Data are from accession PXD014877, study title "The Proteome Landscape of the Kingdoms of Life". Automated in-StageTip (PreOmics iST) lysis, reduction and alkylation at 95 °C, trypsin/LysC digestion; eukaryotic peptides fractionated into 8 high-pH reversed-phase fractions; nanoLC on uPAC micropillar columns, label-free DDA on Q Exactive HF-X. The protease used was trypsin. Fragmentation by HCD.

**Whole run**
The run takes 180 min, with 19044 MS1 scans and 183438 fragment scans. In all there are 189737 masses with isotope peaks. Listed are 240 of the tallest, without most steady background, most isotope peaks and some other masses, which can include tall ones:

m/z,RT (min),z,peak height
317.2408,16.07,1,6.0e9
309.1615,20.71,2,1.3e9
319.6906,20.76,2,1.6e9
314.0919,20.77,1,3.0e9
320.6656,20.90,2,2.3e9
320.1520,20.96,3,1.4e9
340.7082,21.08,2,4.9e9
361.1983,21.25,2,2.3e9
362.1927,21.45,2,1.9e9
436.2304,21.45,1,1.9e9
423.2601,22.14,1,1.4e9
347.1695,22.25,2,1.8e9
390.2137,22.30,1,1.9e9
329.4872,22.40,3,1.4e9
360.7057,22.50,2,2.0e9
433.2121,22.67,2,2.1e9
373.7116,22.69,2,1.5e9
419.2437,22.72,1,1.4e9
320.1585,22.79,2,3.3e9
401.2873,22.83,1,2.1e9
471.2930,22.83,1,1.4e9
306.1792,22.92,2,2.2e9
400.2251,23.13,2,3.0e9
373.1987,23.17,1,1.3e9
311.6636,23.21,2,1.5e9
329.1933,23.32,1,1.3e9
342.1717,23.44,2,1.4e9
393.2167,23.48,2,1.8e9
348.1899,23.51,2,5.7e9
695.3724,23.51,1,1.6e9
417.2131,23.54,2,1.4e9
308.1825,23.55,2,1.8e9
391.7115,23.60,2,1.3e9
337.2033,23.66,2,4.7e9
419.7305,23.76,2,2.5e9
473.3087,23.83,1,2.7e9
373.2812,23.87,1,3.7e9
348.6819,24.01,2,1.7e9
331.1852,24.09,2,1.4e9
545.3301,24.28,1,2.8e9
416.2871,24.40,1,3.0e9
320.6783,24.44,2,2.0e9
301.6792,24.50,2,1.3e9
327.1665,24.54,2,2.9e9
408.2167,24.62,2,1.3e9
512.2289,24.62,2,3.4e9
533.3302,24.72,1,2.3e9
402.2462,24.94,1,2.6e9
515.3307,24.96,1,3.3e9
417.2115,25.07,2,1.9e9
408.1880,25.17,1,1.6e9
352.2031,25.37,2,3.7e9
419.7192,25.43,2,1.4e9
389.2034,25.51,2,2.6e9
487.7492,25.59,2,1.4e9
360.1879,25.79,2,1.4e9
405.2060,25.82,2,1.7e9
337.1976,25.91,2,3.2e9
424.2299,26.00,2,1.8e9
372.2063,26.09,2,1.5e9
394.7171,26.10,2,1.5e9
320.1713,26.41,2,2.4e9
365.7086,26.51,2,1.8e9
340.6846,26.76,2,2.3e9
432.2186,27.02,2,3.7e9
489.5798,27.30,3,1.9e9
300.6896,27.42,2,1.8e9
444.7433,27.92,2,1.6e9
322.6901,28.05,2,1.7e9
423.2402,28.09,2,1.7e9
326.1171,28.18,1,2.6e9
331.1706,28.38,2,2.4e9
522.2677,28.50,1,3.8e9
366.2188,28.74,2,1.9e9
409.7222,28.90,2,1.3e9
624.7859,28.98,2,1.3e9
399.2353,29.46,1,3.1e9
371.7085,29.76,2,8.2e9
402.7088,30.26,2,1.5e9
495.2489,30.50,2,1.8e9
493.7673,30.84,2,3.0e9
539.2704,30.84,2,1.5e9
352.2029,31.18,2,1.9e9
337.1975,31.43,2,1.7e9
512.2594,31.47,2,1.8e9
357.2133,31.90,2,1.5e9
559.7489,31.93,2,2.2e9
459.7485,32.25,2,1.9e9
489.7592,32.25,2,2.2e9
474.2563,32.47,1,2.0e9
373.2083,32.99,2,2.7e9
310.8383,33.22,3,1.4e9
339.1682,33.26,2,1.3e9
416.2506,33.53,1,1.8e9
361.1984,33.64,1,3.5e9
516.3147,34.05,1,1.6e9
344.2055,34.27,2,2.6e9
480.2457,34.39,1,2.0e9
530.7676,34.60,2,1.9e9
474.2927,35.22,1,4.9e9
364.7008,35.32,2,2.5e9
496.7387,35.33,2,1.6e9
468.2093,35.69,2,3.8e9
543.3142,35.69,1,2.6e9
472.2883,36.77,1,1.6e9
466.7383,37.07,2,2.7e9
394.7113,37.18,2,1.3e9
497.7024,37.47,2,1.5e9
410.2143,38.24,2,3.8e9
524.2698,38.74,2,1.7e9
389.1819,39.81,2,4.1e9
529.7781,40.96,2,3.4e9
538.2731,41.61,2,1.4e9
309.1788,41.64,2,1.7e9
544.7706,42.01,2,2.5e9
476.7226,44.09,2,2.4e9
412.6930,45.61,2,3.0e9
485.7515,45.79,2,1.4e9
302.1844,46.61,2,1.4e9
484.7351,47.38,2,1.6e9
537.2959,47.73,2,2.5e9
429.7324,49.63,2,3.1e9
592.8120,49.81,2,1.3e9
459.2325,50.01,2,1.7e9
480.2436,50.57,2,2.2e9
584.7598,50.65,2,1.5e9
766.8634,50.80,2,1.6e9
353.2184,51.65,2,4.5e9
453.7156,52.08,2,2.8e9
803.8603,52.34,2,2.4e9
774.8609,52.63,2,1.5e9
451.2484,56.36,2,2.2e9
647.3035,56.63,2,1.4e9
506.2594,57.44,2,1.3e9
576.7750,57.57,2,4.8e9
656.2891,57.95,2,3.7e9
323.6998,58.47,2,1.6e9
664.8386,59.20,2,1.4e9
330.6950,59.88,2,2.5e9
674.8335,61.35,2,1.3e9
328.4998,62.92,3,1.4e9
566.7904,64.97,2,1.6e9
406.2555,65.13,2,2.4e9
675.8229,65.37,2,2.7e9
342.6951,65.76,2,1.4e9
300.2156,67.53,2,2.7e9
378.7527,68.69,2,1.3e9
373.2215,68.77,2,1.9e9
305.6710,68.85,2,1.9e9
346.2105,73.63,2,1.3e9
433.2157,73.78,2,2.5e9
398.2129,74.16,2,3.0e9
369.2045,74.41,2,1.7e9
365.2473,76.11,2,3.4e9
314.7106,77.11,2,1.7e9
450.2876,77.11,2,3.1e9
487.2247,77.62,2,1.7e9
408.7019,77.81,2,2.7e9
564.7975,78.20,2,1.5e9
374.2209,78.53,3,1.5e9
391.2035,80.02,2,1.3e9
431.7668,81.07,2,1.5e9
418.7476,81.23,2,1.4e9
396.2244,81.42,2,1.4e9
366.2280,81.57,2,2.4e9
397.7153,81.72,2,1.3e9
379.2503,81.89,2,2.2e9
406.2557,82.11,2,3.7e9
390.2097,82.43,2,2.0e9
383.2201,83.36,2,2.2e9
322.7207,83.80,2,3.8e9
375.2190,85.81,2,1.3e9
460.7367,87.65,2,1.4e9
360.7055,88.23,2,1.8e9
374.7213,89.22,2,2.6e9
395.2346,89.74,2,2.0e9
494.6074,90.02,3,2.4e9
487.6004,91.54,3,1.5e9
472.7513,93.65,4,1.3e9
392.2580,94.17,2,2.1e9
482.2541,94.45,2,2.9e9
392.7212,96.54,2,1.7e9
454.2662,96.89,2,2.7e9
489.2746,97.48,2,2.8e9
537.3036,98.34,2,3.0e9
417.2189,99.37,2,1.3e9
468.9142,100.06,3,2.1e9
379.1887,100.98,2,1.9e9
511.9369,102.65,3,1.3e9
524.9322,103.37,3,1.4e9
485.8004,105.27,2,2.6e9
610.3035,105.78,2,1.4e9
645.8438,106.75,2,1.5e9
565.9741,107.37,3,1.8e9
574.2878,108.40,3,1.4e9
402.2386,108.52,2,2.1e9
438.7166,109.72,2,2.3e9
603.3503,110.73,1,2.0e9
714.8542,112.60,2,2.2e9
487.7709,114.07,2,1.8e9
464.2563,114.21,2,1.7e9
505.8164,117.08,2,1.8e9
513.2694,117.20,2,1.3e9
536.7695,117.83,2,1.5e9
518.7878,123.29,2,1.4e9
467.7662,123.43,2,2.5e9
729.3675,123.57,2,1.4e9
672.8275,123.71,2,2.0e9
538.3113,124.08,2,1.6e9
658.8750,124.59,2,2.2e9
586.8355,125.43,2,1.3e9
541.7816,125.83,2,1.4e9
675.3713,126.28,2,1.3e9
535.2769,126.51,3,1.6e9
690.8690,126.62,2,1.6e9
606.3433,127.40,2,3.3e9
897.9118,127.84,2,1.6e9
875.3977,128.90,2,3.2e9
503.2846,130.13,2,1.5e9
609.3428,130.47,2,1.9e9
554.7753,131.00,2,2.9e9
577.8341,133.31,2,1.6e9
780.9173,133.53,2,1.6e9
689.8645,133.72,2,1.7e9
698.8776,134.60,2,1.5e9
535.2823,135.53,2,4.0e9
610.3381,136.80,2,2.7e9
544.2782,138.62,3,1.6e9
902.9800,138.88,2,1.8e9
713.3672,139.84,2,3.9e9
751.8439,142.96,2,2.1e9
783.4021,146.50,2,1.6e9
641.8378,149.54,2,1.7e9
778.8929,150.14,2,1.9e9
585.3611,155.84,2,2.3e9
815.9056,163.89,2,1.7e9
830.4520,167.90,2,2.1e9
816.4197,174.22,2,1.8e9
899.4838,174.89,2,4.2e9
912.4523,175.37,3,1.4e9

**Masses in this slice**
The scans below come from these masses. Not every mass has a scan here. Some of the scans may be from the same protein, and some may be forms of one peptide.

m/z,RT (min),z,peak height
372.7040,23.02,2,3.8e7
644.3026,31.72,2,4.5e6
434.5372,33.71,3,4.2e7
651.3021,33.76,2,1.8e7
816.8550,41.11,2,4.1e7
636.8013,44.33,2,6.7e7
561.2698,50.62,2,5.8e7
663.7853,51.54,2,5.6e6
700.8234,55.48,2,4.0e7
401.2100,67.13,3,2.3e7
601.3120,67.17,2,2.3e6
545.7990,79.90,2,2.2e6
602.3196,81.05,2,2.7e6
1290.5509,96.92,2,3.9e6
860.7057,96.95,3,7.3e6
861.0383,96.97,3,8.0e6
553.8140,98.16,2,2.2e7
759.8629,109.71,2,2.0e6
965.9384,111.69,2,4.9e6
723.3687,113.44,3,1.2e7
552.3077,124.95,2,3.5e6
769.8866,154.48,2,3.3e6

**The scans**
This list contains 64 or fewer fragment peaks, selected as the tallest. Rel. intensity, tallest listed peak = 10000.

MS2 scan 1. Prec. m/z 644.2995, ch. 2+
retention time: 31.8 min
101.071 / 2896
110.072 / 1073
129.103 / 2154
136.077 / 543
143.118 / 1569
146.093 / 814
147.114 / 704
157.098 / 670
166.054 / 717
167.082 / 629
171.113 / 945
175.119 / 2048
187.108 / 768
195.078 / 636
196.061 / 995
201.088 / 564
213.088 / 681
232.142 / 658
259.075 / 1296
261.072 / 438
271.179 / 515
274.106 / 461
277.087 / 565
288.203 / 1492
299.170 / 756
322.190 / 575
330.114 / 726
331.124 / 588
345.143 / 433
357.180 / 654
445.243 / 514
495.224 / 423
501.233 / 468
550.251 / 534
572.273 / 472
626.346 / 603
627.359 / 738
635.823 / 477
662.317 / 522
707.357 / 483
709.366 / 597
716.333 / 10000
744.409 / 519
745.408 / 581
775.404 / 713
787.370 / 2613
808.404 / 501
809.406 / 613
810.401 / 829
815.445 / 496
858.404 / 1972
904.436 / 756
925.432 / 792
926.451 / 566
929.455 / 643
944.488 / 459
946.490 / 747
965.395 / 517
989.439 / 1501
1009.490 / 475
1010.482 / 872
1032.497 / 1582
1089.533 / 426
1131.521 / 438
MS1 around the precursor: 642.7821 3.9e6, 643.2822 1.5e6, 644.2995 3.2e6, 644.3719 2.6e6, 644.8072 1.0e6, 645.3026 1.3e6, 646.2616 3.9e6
Explained peaks:
y8 716.33
y9 787.37
a2 129.10
y1 175.12
y10 858.40
b2 157.10
y2 232.14
y11 929.46
internal-SGGE 331.12
b7 572.27
b6 501.23
internal-SDA 274.11
y13 1131.52
internal-SDAA 345.14
Peptide matches:
#1 GVSDAAAPGSGGEGR (prob. 99%)

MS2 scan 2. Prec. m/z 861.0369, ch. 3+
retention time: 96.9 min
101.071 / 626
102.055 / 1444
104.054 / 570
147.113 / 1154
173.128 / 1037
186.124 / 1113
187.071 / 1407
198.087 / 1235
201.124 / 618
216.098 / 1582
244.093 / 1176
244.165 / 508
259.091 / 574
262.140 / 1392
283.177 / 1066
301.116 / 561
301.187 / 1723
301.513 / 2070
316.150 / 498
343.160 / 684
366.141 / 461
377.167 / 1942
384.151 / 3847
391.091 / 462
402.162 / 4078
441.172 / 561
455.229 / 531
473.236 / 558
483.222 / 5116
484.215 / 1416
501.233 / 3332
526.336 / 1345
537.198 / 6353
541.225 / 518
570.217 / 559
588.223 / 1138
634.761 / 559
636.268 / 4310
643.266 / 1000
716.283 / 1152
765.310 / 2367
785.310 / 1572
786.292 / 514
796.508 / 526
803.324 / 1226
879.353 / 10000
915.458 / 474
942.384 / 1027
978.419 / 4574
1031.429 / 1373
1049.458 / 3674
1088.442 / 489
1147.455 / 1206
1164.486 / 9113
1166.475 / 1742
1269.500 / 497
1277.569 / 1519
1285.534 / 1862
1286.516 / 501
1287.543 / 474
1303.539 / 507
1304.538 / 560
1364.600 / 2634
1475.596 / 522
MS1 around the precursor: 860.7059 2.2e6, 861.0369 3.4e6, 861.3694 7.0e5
Explained peaks:
y7 879.35
y10 1164.49
y4 537.20
b5-H2O 483.22
y8 978.42
y5 636.27
b4 402.16
b4-H2O 384.15
y9 1049.46
b5 501.23
y12 1364.60
y6 765.31
y3 377.17
b13-H2O 1285.53
internal-NT 216.10
y11 1277.57
imm(E) 102.06
b2 187.07
y2 262.14
internal-NT-H2O 198.09
y10-NH3 1147.46
internal-NE 244.09
y1 147.11
internal-TV-CO 173.13
b10-NH3 942.38
internal-VNE 343.16
imm(Q) 101.07
internal-TV 201.12
internal-EE 259.09
b3 301.12
b13 iso1 1304.54
a5 473.24
b6-NH3 541.23
b13 1303.54
b13-NH3 1286.52
internal-SID 316.15
b11 1088.44
internal-C(+57.02)DD 391.09
Peptide matches:
#1 ADNTVGGNTEEQSIDAVNEVC(+57.02)DDK at M+1 (prob. 95%)

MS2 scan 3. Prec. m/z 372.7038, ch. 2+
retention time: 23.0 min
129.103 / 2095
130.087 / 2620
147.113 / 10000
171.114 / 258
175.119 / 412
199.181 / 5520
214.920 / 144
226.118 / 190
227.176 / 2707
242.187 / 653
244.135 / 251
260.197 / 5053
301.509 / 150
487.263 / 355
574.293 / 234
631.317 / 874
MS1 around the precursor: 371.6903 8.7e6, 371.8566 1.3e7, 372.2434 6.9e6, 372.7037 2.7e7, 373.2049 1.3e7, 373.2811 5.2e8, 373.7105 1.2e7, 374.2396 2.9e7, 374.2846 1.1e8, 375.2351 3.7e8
Explained peaks:
y6 631.32
y1 175.12
y4 487.26
b2 171.11
y4²⁺ 244.14
y5 574.29
Peptide matches:
#1 IGSPQSR (prob. 80%)
#2 LGSPQSR (prob. 5%)
I/L variants: identical fragment masses.

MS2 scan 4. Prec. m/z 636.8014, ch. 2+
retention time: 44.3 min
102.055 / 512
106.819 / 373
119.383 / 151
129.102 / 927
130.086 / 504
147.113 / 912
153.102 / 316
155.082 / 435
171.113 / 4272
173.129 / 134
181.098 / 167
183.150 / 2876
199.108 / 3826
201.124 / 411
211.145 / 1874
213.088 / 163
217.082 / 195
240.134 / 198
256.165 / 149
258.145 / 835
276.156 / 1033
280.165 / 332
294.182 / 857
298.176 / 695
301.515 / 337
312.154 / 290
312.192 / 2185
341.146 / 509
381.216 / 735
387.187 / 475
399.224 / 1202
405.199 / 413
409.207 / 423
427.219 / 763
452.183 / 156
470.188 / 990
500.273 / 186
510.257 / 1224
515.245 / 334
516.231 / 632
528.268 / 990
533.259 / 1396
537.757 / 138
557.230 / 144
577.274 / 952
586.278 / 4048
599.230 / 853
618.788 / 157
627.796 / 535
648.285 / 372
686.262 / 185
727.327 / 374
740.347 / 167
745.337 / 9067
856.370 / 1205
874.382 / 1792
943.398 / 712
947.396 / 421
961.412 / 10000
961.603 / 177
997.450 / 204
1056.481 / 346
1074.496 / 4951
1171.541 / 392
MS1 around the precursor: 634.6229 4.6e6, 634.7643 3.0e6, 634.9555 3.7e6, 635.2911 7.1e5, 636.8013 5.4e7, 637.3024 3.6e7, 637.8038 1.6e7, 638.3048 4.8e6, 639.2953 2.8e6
Explained peaks:
y8 961.41
y6 745.34
y9 1074.50
a2 171.11
y10²⁺ 586.28
b2 199.11
internal-PL-CO 183.15
b3 312.19
internal-PL 211.15
y7 874.38
y4 533.26
b5-H2O 510.26
y7-H2O 856.37
b4 399.22
y2 276.16
internal-EPDQ 470.19
b5 528.27
y10-H2O²⁺ 577.27
y1-H2O 129.10
y1 147.11
b3-H2O 294.18
internal-PDQEE 599.23
y2-H2O 258.15
internal-PLSE 427.22
b4-H2O 381.22
y8-H2O 943.40
internal-PLS 298.18
y4-NH3 516.23
prec-H2O²⁺ 627.80
imm(E) 102.06
internal-PDQ 341.15
y1-NH3 130.09
y3-H2O 387.19
y3 405.20
internal-LS 201.12
y10 1171.54
y6-H2O 727.33
y5 648.29
y9-H2O 1056.48
y4-H2O 515.25
internal-PLS-H2O 280.17
b9 997.45
internal-SE 217.08
a5 500.27
b2-H2O 181.10
b7 740.35
internal-PD 213.09
y9²⁺ 537.76
internal-LS-CO 173.13
Peptide matches:
#1 TPLSEPDQEEK (prob. 99%)

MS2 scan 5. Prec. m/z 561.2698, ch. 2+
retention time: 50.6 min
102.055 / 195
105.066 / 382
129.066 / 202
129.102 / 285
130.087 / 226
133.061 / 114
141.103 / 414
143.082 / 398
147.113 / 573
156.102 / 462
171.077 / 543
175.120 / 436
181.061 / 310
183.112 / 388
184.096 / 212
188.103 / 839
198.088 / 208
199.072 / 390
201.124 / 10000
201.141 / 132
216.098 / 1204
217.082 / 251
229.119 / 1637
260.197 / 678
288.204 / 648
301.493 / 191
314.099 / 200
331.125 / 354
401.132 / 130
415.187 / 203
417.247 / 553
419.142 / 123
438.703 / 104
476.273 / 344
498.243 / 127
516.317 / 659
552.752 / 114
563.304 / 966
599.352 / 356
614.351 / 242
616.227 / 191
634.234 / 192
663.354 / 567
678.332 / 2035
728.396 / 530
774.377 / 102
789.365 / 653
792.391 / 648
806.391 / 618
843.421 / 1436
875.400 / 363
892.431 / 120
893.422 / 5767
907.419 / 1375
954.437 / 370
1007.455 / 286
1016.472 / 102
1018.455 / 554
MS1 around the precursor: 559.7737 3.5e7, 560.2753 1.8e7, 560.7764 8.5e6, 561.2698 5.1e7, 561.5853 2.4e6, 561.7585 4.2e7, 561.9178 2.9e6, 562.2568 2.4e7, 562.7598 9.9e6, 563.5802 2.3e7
Explained peaks:
a2 201.12
y8 893.42
y6 678.33
b2 229.12
y5 563.30
y2 260.20
y7-NH3 789.37
y7 806.39
y1 147.11
internal-SE-H2O 199.07
y4 476.27
y1-H2O 129.10
internal-SE 217.08
y1-NH3 130.09
imm(E) 102.06
internal-DSSE 419.14
prec-NH3²⁺ 552.75
y8-NH3²⁺ 438.70
Peptide matches:
#1 DISQDSSELK (prob. 99%)
Likely co-fragmented peptide: NTDEM(+15.99)VELR (2+, m/z 561.76): y1 175.12, b2 216.10, y2 288.20, b3 331.13, y3 417.25, y4 516.32, y5 663.35, y6 792.39, y7 907.42

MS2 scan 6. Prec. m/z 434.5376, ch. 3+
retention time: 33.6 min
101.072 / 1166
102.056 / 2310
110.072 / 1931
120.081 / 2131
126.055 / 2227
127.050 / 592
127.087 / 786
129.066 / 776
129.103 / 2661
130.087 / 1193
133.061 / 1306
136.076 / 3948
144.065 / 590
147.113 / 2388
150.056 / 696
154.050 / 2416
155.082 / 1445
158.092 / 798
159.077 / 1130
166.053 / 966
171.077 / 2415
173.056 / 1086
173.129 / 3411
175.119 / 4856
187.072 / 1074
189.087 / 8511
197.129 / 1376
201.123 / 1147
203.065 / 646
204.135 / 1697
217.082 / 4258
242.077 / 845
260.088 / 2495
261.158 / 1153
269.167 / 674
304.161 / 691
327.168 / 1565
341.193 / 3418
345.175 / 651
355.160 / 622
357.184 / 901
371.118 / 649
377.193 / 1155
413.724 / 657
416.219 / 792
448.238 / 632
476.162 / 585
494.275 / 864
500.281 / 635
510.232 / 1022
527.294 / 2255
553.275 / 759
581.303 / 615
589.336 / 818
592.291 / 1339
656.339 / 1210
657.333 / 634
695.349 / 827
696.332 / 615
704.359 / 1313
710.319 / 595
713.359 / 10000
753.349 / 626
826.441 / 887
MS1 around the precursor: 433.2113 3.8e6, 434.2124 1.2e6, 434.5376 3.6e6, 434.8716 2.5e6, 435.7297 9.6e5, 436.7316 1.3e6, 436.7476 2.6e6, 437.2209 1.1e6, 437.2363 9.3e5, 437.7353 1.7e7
Explained peaks:
y7 713.36
a2 189.09
b2 217.08
y3 341.19
internal-SI-CO 173.13
y1-H2O 129.10
internal-GDS 260.09
y1 147.11
imm(E) 102.06
y5 527.29
imm(H) 110.07
y2 204.14
y6 656.34
y1-NH3 130.09
internal-SI 201.12
internal-EG-CO 159.08
internal-GD 173.06
internal-EG 187.07
y7²⁺ 357.18
y8 826.44
internal-GDS-H2O 242.08
y7-H2O 695.35
y8²⁺ 413.72
b4-H2O 371.12
internal-DS 203.07
y9-H2O²⁺ 448.24
y7-NH3 696.33
b5 476.16
Peptide matches:
#1 SEGDSIGESVHGK (prob. 99%)

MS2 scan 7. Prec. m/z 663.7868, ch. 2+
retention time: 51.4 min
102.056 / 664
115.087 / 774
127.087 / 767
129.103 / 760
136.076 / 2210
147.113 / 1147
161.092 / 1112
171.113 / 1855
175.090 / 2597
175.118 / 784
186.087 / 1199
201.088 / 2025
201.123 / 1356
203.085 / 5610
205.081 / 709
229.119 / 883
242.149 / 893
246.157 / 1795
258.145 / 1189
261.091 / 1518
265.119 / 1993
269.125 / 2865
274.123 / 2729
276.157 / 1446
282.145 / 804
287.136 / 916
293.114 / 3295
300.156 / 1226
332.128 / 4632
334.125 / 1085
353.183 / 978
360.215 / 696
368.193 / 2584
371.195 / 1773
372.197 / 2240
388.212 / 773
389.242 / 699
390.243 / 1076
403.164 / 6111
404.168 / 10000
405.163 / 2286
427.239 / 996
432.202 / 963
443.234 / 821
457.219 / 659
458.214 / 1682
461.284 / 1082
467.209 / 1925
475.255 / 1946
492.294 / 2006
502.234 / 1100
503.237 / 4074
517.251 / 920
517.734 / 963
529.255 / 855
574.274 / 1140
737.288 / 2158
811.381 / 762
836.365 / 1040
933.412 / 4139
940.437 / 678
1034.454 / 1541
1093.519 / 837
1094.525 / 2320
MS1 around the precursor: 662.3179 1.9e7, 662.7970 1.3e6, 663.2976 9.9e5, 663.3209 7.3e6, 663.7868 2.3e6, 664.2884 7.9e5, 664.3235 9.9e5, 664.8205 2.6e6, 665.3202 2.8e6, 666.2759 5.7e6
Explained peaks:
y8 933.41
b2 293.11
imm(Y) 136.08
y6 737.29
a2 265.12
y8²⁺ 467.21
y2 246.16
y9 1034.45
y7 836.37
y9²⁺ 517.73
y1 175.12
imm(E) 102.06
Peptide matches:
#1 YETPVC(+57.02)ESDAR (prob. 99%)

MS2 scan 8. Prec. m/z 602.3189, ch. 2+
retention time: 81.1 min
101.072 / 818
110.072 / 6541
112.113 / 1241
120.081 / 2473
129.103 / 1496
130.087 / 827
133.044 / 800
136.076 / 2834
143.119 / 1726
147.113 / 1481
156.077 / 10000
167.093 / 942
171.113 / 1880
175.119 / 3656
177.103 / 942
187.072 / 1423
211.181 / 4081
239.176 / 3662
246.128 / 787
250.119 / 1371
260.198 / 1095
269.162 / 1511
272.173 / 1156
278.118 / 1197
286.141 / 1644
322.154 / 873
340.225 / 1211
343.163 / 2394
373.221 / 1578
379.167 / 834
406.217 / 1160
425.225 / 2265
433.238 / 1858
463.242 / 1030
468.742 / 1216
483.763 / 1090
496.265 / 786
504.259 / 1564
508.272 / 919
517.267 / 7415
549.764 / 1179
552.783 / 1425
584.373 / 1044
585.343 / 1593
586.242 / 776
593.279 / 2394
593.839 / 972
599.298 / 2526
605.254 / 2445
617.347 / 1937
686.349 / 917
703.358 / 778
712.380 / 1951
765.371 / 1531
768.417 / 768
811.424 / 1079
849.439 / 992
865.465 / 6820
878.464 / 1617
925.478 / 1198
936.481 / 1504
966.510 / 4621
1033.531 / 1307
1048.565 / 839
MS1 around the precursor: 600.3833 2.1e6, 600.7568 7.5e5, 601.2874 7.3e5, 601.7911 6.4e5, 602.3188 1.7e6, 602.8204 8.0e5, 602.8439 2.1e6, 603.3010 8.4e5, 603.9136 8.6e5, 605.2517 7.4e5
Explained peaks:
y1 156.08
y9²⁺ 517.27
imm(H) 110.07
y5 599.30
y7²⁺ 425.23
y6 712.38
b2 171.11
a2 143.12
y2 269.16
y8 936.48
y10²⁺ 552.78
y9 1033.53
y8²⁺ 468.74
y7 849.44
internal-PSH 322.15
b10 1048.57
imm(C(cam)) 133.04
Peptide matches:
#1 VAPSHIGC(+57.02)LIH (prob. 99%)

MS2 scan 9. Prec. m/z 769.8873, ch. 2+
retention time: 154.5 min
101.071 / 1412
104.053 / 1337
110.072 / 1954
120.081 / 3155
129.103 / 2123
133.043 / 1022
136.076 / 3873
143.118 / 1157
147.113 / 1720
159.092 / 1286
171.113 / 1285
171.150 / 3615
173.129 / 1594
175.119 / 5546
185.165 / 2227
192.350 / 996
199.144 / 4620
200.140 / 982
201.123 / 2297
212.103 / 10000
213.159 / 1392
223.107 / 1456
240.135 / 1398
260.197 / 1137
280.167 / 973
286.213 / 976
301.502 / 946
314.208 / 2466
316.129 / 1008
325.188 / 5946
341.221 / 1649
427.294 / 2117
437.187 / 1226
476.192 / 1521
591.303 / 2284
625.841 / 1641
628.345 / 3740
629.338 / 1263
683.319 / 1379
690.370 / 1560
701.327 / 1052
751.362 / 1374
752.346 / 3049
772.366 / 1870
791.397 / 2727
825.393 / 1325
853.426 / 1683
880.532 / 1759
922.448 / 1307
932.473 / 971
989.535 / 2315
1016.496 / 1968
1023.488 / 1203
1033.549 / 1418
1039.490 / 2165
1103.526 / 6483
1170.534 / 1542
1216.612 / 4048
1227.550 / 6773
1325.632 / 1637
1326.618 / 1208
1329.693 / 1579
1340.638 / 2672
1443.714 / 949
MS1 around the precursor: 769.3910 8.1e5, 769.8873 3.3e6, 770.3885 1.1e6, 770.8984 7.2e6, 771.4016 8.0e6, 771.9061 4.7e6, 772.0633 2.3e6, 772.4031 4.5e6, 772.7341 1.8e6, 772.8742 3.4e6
Explained peaks:
y1 175.12
imm(Y) 136.08
y6 628.35
y7 791.40
b3 314.21
imm(M) 104.05
y8 922.45
y9 1023.49
a3 286.21
Peptide matches:
#1 LLSGGSTMYPGIADR at M+1 (prob. 80%)

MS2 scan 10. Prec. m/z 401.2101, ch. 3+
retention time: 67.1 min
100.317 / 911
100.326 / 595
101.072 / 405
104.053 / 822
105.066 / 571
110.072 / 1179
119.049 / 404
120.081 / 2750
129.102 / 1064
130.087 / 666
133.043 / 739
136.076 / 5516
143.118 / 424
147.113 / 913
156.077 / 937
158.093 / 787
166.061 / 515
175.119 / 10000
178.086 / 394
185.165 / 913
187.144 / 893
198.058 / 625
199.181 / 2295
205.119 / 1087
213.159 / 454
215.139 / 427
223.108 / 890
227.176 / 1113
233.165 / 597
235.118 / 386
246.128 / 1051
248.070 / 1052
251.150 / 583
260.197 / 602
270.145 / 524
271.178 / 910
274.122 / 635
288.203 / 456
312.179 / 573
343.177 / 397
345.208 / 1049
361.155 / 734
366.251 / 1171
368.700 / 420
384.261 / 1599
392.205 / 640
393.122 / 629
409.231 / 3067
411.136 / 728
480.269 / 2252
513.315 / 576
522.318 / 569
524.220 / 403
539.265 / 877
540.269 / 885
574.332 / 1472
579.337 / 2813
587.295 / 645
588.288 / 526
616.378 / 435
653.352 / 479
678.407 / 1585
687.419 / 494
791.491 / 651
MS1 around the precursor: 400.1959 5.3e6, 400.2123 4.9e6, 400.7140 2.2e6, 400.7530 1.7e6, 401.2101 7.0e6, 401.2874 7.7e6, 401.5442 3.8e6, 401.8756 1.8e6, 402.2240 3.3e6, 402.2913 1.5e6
Explained peaks:
y1 175.12
imm(Y) 136.08
y3 409.23
y5 579.34
y4 480.27
y6 678.41
imm(H) 110.07
y3²⁺ 205.12
internal-SC(+57.02) 248.07
internal-C(+57.02)L-CO 246.13
internal-LV-CO 185.17
a2 223.11
y1-NH3 158.09
imm(C(cam)) 133.04
internal-SC(+57.02)L 361.16
b3 411.14
y7 791.49
y3-NH3 392.21
internal-C(+57.02)L 274.12
b3-H2O 393.12
y2 312.18
internal-LV 213.16
b4 524.22
internal-PH 235.12
Peptide matches:
#1 YSC(+57.02)LVVAPHR (prob. 99%)

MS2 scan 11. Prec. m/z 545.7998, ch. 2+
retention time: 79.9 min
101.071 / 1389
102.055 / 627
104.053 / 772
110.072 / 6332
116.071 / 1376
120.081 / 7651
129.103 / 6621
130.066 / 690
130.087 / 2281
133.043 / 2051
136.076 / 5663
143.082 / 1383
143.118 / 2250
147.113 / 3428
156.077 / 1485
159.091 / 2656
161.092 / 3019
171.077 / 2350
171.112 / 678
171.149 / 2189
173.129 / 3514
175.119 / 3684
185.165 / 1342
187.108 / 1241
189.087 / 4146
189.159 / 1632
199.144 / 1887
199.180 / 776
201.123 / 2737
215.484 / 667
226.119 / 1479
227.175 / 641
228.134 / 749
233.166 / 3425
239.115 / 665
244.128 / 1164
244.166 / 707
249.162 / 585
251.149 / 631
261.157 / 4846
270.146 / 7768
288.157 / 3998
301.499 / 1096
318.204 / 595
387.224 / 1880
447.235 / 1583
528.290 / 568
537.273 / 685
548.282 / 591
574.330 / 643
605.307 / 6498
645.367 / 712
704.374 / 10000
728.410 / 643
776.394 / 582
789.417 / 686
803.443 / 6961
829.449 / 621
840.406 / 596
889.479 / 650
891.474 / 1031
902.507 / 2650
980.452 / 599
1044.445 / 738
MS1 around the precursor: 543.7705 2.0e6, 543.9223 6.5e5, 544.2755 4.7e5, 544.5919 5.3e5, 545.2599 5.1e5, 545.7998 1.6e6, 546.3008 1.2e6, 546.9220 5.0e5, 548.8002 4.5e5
Explained peaks:
y6 704.37
b3-H2O 270.15
y7 803.44
y1-H2O 129.10
y5 605.31
y2 261.16
b2 189.09
b3 288.16
y1 147.11
a2 161.09
imm(W) 159.09
y8 902.51
b2-H2O 171.08
y1-NH3 130.09
internal-VV-CO 171.15
internal-VV 199.14
b4 387.22
y3 447.24
internal-SV 187.11
y2-NH3 244.13
y4 548.28
Peptide matches:
#1 TSVVVGTWNK (prob. 99%)

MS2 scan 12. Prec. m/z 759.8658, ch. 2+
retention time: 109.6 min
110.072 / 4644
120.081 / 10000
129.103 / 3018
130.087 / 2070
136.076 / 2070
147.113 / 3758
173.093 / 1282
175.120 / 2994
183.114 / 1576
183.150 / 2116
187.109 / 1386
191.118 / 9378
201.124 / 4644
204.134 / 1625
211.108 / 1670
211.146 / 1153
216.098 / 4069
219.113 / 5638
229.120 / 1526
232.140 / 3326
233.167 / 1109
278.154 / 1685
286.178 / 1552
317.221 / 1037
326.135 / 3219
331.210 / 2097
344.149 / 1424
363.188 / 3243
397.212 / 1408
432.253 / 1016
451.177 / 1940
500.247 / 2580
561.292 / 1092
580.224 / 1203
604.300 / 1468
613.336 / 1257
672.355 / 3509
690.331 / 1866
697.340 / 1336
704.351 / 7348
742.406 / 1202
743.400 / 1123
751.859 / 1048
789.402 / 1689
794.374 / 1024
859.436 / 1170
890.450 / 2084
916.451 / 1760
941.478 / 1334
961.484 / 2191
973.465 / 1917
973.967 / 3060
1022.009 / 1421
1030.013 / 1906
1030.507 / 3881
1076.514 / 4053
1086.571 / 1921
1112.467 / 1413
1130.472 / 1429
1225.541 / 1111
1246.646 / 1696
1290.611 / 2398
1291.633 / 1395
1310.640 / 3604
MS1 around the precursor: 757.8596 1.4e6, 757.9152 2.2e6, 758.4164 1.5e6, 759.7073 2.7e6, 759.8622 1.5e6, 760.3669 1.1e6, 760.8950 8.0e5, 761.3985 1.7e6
Explained peaks: none made
Peptide matches: none found

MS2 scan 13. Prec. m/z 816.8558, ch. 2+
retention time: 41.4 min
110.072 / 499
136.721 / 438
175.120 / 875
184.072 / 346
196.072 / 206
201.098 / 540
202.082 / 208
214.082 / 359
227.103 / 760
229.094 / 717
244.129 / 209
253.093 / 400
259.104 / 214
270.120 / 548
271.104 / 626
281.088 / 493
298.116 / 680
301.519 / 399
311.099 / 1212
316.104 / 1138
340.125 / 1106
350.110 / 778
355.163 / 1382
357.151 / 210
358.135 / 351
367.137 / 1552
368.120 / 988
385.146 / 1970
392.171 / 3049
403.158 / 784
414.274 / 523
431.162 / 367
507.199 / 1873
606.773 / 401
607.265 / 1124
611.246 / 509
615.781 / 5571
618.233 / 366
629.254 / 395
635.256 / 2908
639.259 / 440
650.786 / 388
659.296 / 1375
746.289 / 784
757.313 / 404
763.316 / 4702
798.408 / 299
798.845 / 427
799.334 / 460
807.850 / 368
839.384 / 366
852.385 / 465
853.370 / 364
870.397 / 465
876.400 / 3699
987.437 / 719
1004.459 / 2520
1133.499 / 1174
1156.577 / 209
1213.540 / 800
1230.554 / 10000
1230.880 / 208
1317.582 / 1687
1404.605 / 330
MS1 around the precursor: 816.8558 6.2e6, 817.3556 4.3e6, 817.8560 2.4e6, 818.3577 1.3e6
Explained peaks:
y10 1230.55
y10²⁺ 615.78
y6 763.32
y7 876.40
y3 392.17
y5 635.26
y8 1004.46
b6-H2O 385.15
y4 507.20
y11 1317.58
internal-PEQ 355.16
y11²⁺ 659.30
y9 1133.50
y10-NH3²⁺ 607.27
y1 175.12
b6 403.16
y6-NH3 746.29
internal-PE 227.10
y8-NH3 987.44
b4 229.09
b5-H2O 298.12
a4 201.10
b8-H2O 611.25
b10-H2O 852.39
b10 870.40
b9 757.31
y10-H2O²⁺ 606.77
b8 629.25
y11-NH3²⁺ 650.79
prec-H2O²⁺ 807.85
y5-NH3 618.23
b10-NH3 853.37
internal-GGS-H2O 184.07
y12 1404.61
internal-GGGS 259.10
internal-GGS 202.08
Peptide matches:
#1 GGGGSSPEQLQQDGC(+57.02)R (prob. 99%)

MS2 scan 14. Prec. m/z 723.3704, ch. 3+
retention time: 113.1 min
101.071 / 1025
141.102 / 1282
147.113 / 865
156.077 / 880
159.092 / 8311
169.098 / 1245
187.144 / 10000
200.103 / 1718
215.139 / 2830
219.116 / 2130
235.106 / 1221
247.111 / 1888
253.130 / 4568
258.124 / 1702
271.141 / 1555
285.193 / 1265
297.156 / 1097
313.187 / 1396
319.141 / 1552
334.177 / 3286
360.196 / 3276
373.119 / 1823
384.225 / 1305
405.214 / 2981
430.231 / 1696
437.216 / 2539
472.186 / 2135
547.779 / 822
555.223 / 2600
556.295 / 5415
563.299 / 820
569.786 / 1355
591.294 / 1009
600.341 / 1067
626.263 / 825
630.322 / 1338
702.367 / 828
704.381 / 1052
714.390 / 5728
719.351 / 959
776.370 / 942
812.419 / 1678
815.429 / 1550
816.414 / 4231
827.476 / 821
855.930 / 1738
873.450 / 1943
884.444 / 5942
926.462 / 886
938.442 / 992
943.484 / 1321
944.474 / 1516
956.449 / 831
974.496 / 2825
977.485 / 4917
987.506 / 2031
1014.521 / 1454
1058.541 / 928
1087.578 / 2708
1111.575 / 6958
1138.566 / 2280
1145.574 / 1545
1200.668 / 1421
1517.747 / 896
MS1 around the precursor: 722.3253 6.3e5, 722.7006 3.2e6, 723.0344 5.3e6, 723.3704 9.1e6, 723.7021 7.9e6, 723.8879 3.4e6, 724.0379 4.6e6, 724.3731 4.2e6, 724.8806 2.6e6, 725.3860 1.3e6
Explained peaks:
a2 187.14
imm(W) 159.09
y18²⁺ 884.44
y19²⁺ 977.49
y2 253.13
b2 215.14
y4 437.22
y12 1138.57
y17²⁺ 855.93
y16²⁺ 812.42
y12²⁺ 569.79
y14²⁺ 704.38
imm(Q) 101.07
y7 719.35
y8 776.37
y1 156.08
Peptide matches:
#1 TLWGSSELRPPPAGPGQPSPH (prob. 99%)

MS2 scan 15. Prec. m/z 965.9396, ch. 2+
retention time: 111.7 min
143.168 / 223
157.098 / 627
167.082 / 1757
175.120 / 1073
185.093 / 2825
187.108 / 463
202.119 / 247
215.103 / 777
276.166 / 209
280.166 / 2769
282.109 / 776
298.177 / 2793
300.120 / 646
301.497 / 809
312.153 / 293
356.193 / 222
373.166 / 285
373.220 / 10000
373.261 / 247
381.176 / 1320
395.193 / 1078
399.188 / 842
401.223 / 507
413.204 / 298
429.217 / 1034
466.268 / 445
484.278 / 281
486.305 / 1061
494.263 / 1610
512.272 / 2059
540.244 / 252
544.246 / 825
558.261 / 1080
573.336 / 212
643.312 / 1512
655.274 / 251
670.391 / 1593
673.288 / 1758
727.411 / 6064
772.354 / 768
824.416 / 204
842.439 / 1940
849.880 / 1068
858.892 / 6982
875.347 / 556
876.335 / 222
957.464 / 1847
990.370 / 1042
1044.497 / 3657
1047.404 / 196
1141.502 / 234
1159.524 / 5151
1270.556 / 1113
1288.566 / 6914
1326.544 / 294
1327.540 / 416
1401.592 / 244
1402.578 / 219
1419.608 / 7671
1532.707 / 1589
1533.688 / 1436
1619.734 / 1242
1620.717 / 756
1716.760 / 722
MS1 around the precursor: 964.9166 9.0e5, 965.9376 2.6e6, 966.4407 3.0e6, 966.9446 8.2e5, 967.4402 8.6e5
Explained peaks:
y3 373.22
y13 1419.61
y16²⁺ 858.89
y12 1288.57
y7 727.41
y11 1159.52
y10 1044.50
internal-PS 185.09
internal-PSL 298.18
internal-PSL-H2O 280.17
b5 512.27
y8 842.44
y9 957.46
internal-PSLMED 673.29
internal-PS-H2O 167.08
b5-H2O 494.26
y6 670.39
b6 643.31
b4-H2O 381.18
y15 1619.73
y12-H2O 1270.56
internal-PSLME 558.26
y1 175.12
y16-H2O²⁺ 849.88
y4 486.31
internal-PSLM 429.22
b4 399.19
b2 215.10
internal-DPS-H2O 282.11
b7 772.35
internal-DPS 300.12
internal-PS-CO 157.10
a2 187.11
internal-DPSL 413.20
b3 312.15
a5 484.28
y13-H2O 1401.59
y3-NH3 356.19
y13-NH3 1402.58
y5 573.34
y2 276.17
Peptide matches:
#1 VDPSLMEDSDDGPSLPTR (prob. 99%)

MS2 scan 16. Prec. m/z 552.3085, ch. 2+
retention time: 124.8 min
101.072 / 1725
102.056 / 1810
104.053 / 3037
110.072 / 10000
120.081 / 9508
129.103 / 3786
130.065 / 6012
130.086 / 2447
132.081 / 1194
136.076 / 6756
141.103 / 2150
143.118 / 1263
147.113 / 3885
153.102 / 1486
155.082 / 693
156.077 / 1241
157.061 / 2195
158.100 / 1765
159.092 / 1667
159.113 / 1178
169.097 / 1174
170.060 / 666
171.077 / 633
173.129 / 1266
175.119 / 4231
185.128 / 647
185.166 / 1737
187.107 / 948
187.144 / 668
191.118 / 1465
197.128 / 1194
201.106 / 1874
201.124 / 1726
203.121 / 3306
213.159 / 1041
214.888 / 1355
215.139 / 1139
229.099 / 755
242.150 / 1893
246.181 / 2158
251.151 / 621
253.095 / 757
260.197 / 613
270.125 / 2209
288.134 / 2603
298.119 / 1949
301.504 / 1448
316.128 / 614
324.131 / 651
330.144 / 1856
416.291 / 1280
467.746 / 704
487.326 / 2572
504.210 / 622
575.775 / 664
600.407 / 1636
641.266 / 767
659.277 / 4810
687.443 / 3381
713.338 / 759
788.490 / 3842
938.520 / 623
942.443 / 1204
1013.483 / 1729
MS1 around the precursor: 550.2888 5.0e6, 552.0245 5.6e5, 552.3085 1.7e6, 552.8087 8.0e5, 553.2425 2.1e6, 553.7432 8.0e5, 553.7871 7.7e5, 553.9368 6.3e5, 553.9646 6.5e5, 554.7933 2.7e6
Explained peaks:
y1 147.11
y8 788.49
y1-H2O 129.10
y7 687.44
a2 288.13
y5 487.33
y1-NH3 130.09
y2 246.18
b2-H2O 298.12
internal-AAV 242.15
a1 102.06
imm(W) 159.09
y6 600.41
y4 416.29
b4 504.21
b2 316.13
Peptide matches:
#1 EWTSLAAVVK (prob. 99%)

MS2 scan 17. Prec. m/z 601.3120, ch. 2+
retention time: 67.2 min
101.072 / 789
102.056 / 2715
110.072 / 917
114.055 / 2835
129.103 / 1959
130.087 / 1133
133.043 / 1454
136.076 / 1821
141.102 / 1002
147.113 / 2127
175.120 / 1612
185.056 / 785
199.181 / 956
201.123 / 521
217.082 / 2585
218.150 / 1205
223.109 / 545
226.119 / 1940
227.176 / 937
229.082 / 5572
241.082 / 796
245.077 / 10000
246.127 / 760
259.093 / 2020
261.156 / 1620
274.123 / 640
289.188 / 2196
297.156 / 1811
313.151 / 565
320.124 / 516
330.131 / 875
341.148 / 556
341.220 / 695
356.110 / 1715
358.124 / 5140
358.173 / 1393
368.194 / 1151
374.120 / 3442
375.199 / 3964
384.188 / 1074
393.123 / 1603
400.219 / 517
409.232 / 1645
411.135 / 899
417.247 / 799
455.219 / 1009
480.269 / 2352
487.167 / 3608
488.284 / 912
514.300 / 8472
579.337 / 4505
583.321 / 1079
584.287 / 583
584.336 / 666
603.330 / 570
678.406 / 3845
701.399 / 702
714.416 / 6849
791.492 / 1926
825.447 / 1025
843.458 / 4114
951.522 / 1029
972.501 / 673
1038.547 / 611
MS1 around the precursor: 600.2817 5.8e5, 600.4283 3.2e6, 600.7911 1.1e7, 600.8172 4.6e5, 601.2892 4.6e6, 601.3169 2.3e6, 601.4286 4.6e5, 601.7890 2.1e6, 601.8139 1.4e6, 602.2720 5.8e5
The same neutral mass as scan 10, in a different charge state and at about the same time. Shared peaks include scan 10's b3, y1, y3, y4, y5, y6 and y7.
Explained peaks:
y5 579.34
y6 678.41
y4 480.27
y7 791.49
imm(Y) 136.08
y3 409.23
y1 175.12
b3-H2O 393.12
imm(C(cam)) 133.04
y8 951.52
imm(H) 110.07
b3 411.14
y9 1038.55
a2 223.11
Peptide matches:
#1 YSC(+57.02)LVVAPHR (prob. 99%)

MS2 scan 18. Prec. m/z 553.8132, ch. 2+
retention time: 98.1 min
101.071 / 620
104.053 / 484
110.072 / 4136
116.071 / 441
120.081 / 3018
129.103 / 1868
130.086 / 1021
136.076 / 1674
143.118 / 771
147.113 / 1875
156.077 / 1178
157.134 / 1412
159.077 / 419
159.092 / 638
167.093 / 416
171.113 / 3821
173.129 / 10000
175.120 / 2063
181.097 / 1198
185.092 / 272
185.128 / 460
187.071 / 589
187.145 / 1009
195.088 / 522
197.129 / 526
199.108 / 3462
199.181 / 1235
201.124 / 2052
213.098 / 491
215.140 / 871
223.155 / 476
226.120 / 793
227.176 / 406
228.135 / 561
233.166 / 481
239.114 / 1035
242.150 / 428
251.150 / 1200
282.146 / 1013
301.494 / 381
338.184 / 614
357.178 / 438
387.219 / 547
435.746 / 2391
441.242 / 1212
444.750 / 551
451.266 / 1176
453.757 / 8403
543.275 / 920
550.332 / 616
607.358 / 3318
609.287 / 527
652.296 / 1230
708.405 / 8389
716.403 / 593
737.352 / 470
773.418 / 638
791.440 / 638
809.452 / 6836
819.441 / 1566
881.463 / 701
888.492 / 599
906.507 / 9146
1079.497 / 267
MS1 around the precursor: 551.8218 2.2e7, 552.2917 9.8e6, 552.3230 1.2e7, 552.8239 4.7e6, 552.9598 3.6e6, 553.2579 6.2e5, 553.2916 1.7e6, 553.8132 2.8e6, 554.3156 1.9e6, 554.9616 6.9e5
Explained peaks:
a2 173.13
y8 906.51
y8²⁺ 453.76
y6 708.41
y7 809.45
internal-PT-CO 171.11
internal-PT 199.11
y5 607.36
y1 175.12
b2 201.12
imm(Y) 136.08
internal-PT-H2O 181.10
y3 451.27
y7-H2O 791.44
y4 550.33
y2 338.18
y8-H2O 888.49
y8-H2O²⁺ 444.75
internal-PTTG 357.18
internal-TG 159.08
Peptide matches:
#1 SLPTTGVLYR (prob. 99%)

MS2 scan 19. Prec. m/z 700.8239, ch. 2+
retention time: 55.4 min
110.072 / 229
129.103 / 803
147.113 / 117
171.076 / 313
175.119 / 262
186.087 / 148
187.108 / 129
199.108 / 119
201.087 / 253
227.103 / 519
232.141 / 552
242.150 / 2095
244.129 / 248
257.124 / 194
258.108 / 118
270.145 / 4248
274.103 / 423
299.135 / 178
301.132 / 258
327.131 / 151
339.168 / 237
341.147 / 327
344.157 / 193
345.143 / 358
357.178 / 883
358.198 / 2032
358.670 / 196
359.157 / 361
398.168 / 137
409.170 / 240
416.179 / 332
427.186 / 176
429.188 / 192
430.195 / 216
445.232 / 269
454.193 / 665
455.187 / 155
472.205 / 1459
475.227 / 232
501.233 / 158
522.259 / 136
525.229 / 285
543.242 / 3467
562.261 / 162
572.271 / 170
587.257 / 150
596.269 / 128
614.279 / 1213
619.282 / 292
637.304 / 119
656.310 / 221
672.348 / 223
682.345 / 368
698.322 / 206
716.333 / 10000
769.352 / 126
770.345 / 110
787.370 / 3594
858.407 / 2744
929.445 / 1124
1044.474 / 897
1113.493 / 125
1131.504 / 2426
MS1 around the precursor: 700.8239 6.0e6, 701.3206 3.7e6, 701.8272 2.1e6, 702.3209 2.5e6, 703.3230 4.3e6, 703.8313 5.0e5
Relative to scan 1, the neutral mass is about 113.05 Da heavier. Recurring here: that scan's y1, y2, y8, y9, y10, y11 and y13. Moved by the same mass: that scan's b2 to 270.15 (b3 here), b6 to 614.28 (b7 here).
Explained peaks:
y8 716.33
b3 270.15
y9 787.37
b6 543.24
y10 858.41
y13 1131.50
a3 242.15
b5 472.21
b7 614.28
y11 929.45
y12 1044.47
b4 357.18
b5-H2O 454.19
y2 232.14
internal-SDA 274.10
internal-GVSD 359.16
internal-SDAA 345.14
b2 171.08
y7 619.28
b6-H2O 525.23
y1 175.12
internal-GVS 244.13
b4-H2O 339.17
y5 475.23
y8-H2O 698.32
y8²⁺ 358.67
y3-NH3 344.16
internal-PGSG 299.14
y6 562.26
internal-VS 187.11
b7-H2O 596.27
y13-H2O 1113.49
internal-DAA 258.11
y9-NH3 770.35
Peptide matches:
#1 (+42.01)-AGVSDAAAPGSGGEGR (prob. 99%)

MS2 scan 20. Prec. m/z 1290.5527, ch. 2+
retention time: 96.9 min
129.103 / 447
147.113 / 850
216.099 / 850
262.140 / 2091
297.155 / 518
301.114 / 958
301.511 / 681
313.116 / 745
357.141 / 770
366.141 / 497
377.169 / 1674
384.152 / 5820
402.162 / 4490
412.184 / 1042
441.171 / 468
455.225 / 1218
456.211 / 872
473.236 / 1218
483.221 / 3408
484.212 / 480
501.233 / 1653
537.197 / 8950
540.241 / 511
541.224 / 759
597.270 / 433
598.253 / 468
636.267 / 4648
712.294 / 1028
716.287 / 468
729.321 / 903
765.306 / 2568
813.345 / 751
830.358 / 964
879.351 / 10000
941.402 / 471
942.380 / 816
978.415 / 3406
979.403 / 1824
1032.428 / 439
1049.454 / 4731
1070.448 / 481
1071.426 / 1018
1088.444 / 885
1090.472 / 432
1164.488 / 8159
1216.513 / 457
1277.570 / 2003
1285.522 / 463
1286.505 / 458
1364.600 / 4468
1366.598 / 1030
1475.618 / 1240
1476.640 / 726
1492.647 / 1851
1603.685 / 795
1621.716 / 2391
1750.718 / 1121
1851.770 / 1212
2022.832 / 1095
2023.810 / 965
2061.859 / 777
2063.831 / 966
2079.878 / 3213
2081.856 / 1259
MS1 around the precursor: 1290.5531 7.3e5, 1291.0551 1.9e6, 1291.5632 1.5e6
Explained peaks:
y7 879.35
y4 537.20
y10 1164.49
b4-H2O 384.15
y9 1049.45
y5 636.27
b4 402.16
y12 1364.60
b5-H2O 483.22
y8 978.42
y19 2079.88
y6 765.31
y14 1621.72
y2 262.14
y11 1277.57
y13 1492.65
y3 377.17
b5 501.23
y13-NH3 1475.62
a5 473.24
y16 1851.77
y15 1750.72
y18 2022.83
b8-NH3 712.29
b11-NH3 1071.43
b9 830.36
b3 301.11
b8 729.32
b11 1088.44
internal-NT 216.10
y1 147.11
b10-NH3 942.38
y14-H2O 1603.69
y19-H2O 2061.86
b6-NH3 541.22
b9-NH3 813.35
b6-H2O 540.24
b11-H2O 1070.45
b5-NH3 484.21
b10-H2O 941.40
b7-NH3 598.25
b13-H2O 1285.52
b13-NH3 1286.51
b12 1216.51
y1-H2O 129.10
y9-NH3 1032.43
b7-H2O 597.27
Peptide matches:
#1 ADNTVGGNTEEQSIDAVNEVC(+57.02)DDK (prob. 99%)

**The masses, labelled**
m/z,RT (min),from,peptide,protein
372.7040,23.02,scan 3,IGSPQSR (I or L uncertain),ADAT1 (or a close relative)
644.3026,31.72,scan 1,GVSDAAAPGSGGEGR,TAPT1
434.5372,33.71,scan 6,SEGDSIGESVHGK,RER1
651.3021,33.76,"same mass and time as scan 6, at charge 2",SEGDSIGESVHGK,RER1
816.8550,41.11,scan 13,GGGGSSPEQLQQDGC(+57.02)R,a variant or close relative of TAPT1
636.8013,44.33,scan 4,TPLSEPDQEEK,ERLEC1
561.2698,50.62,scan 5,DISQDSSELK,TAPT1
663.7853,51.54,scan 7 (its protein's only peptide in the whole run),YETPVC(+57.02)ESDAR,SMOC1 (rests on one peptide)
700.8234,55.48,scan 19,(+42.01)-AGVSDAAAPGSGGEGR,TAPT1
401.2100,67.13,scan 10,YSC(+57.02)LVVAPHR,TWISTNB
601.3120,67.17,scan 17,YSC(+57.02)LVVAPHR,TWISTNB
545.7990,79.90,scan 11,TSVVVGTWNK,ERLEC1
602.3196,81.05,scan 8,VAPSHIGC(+57.02)LIH,TWISTNB
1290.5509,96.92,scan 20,ADNTVGGNTEEQSIDAVNEVC(+57.02)DDK,TWISTNB
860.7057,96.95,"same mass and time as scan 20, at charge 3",ADNTVGGNTEEQSIDAVNEVC(+57.02)DDK,TWISTNB
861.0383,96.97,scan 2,ADNTVGGNTEEQSIDAVNEVC(+57.02)DDK at M+1,TWISTNB
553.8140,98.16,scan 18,SLPTTGVLYR,ERLEC1
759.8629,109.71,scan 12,not assigned,-
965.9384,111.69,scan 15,VDPSLMEDSDDGPSLPTR,RER1
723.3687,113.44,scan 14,TLWGSSELRPPPAGPGQPSPH,TAPT1
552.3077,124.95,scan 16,EWTSLAAVVK,ADAT1
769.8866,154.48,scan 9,LLSGGSTMYPGIADR at M+1 (uncertain),-

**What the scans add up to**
- Scans 1, 5, 13, 14 and 19: 5 peptides of Transmembrane anterior posterior transformation protein 1 homolog (TAPT1, Q5ZLG8) or of its close relatives.
- Scans 2, 8, 10, 17 and 20: 3 peptides of DNA-directed RNA polymerase subunit (TWISTNB, A0A8V0XI01). These scans cover residues 110-119, 203-213 and 315-338 of its 399 residues.
- Scans 3 and 16: 2 peptides of tRNA-specific adenosine deaminase 1 (ADAT1, Q5ZI16). These scans cover residues 30-39 and 425-431 of its 503 residues. 1 of the peptides could also come from a close relative.
- Scans 4, 11 and 18: 3 peptides of Endoplasmic reticulum lectin (ERLEC1, A0A8V0YZ57). These scans cover residues 45-54, 150-160 and 368-377 of its 477 residues.
- Scans 6 and 15: 2 peptides of Protein RER1 (RER1, Q5ZHM5). These scans cover residues 2-14 and 87-104 of its 196 residues.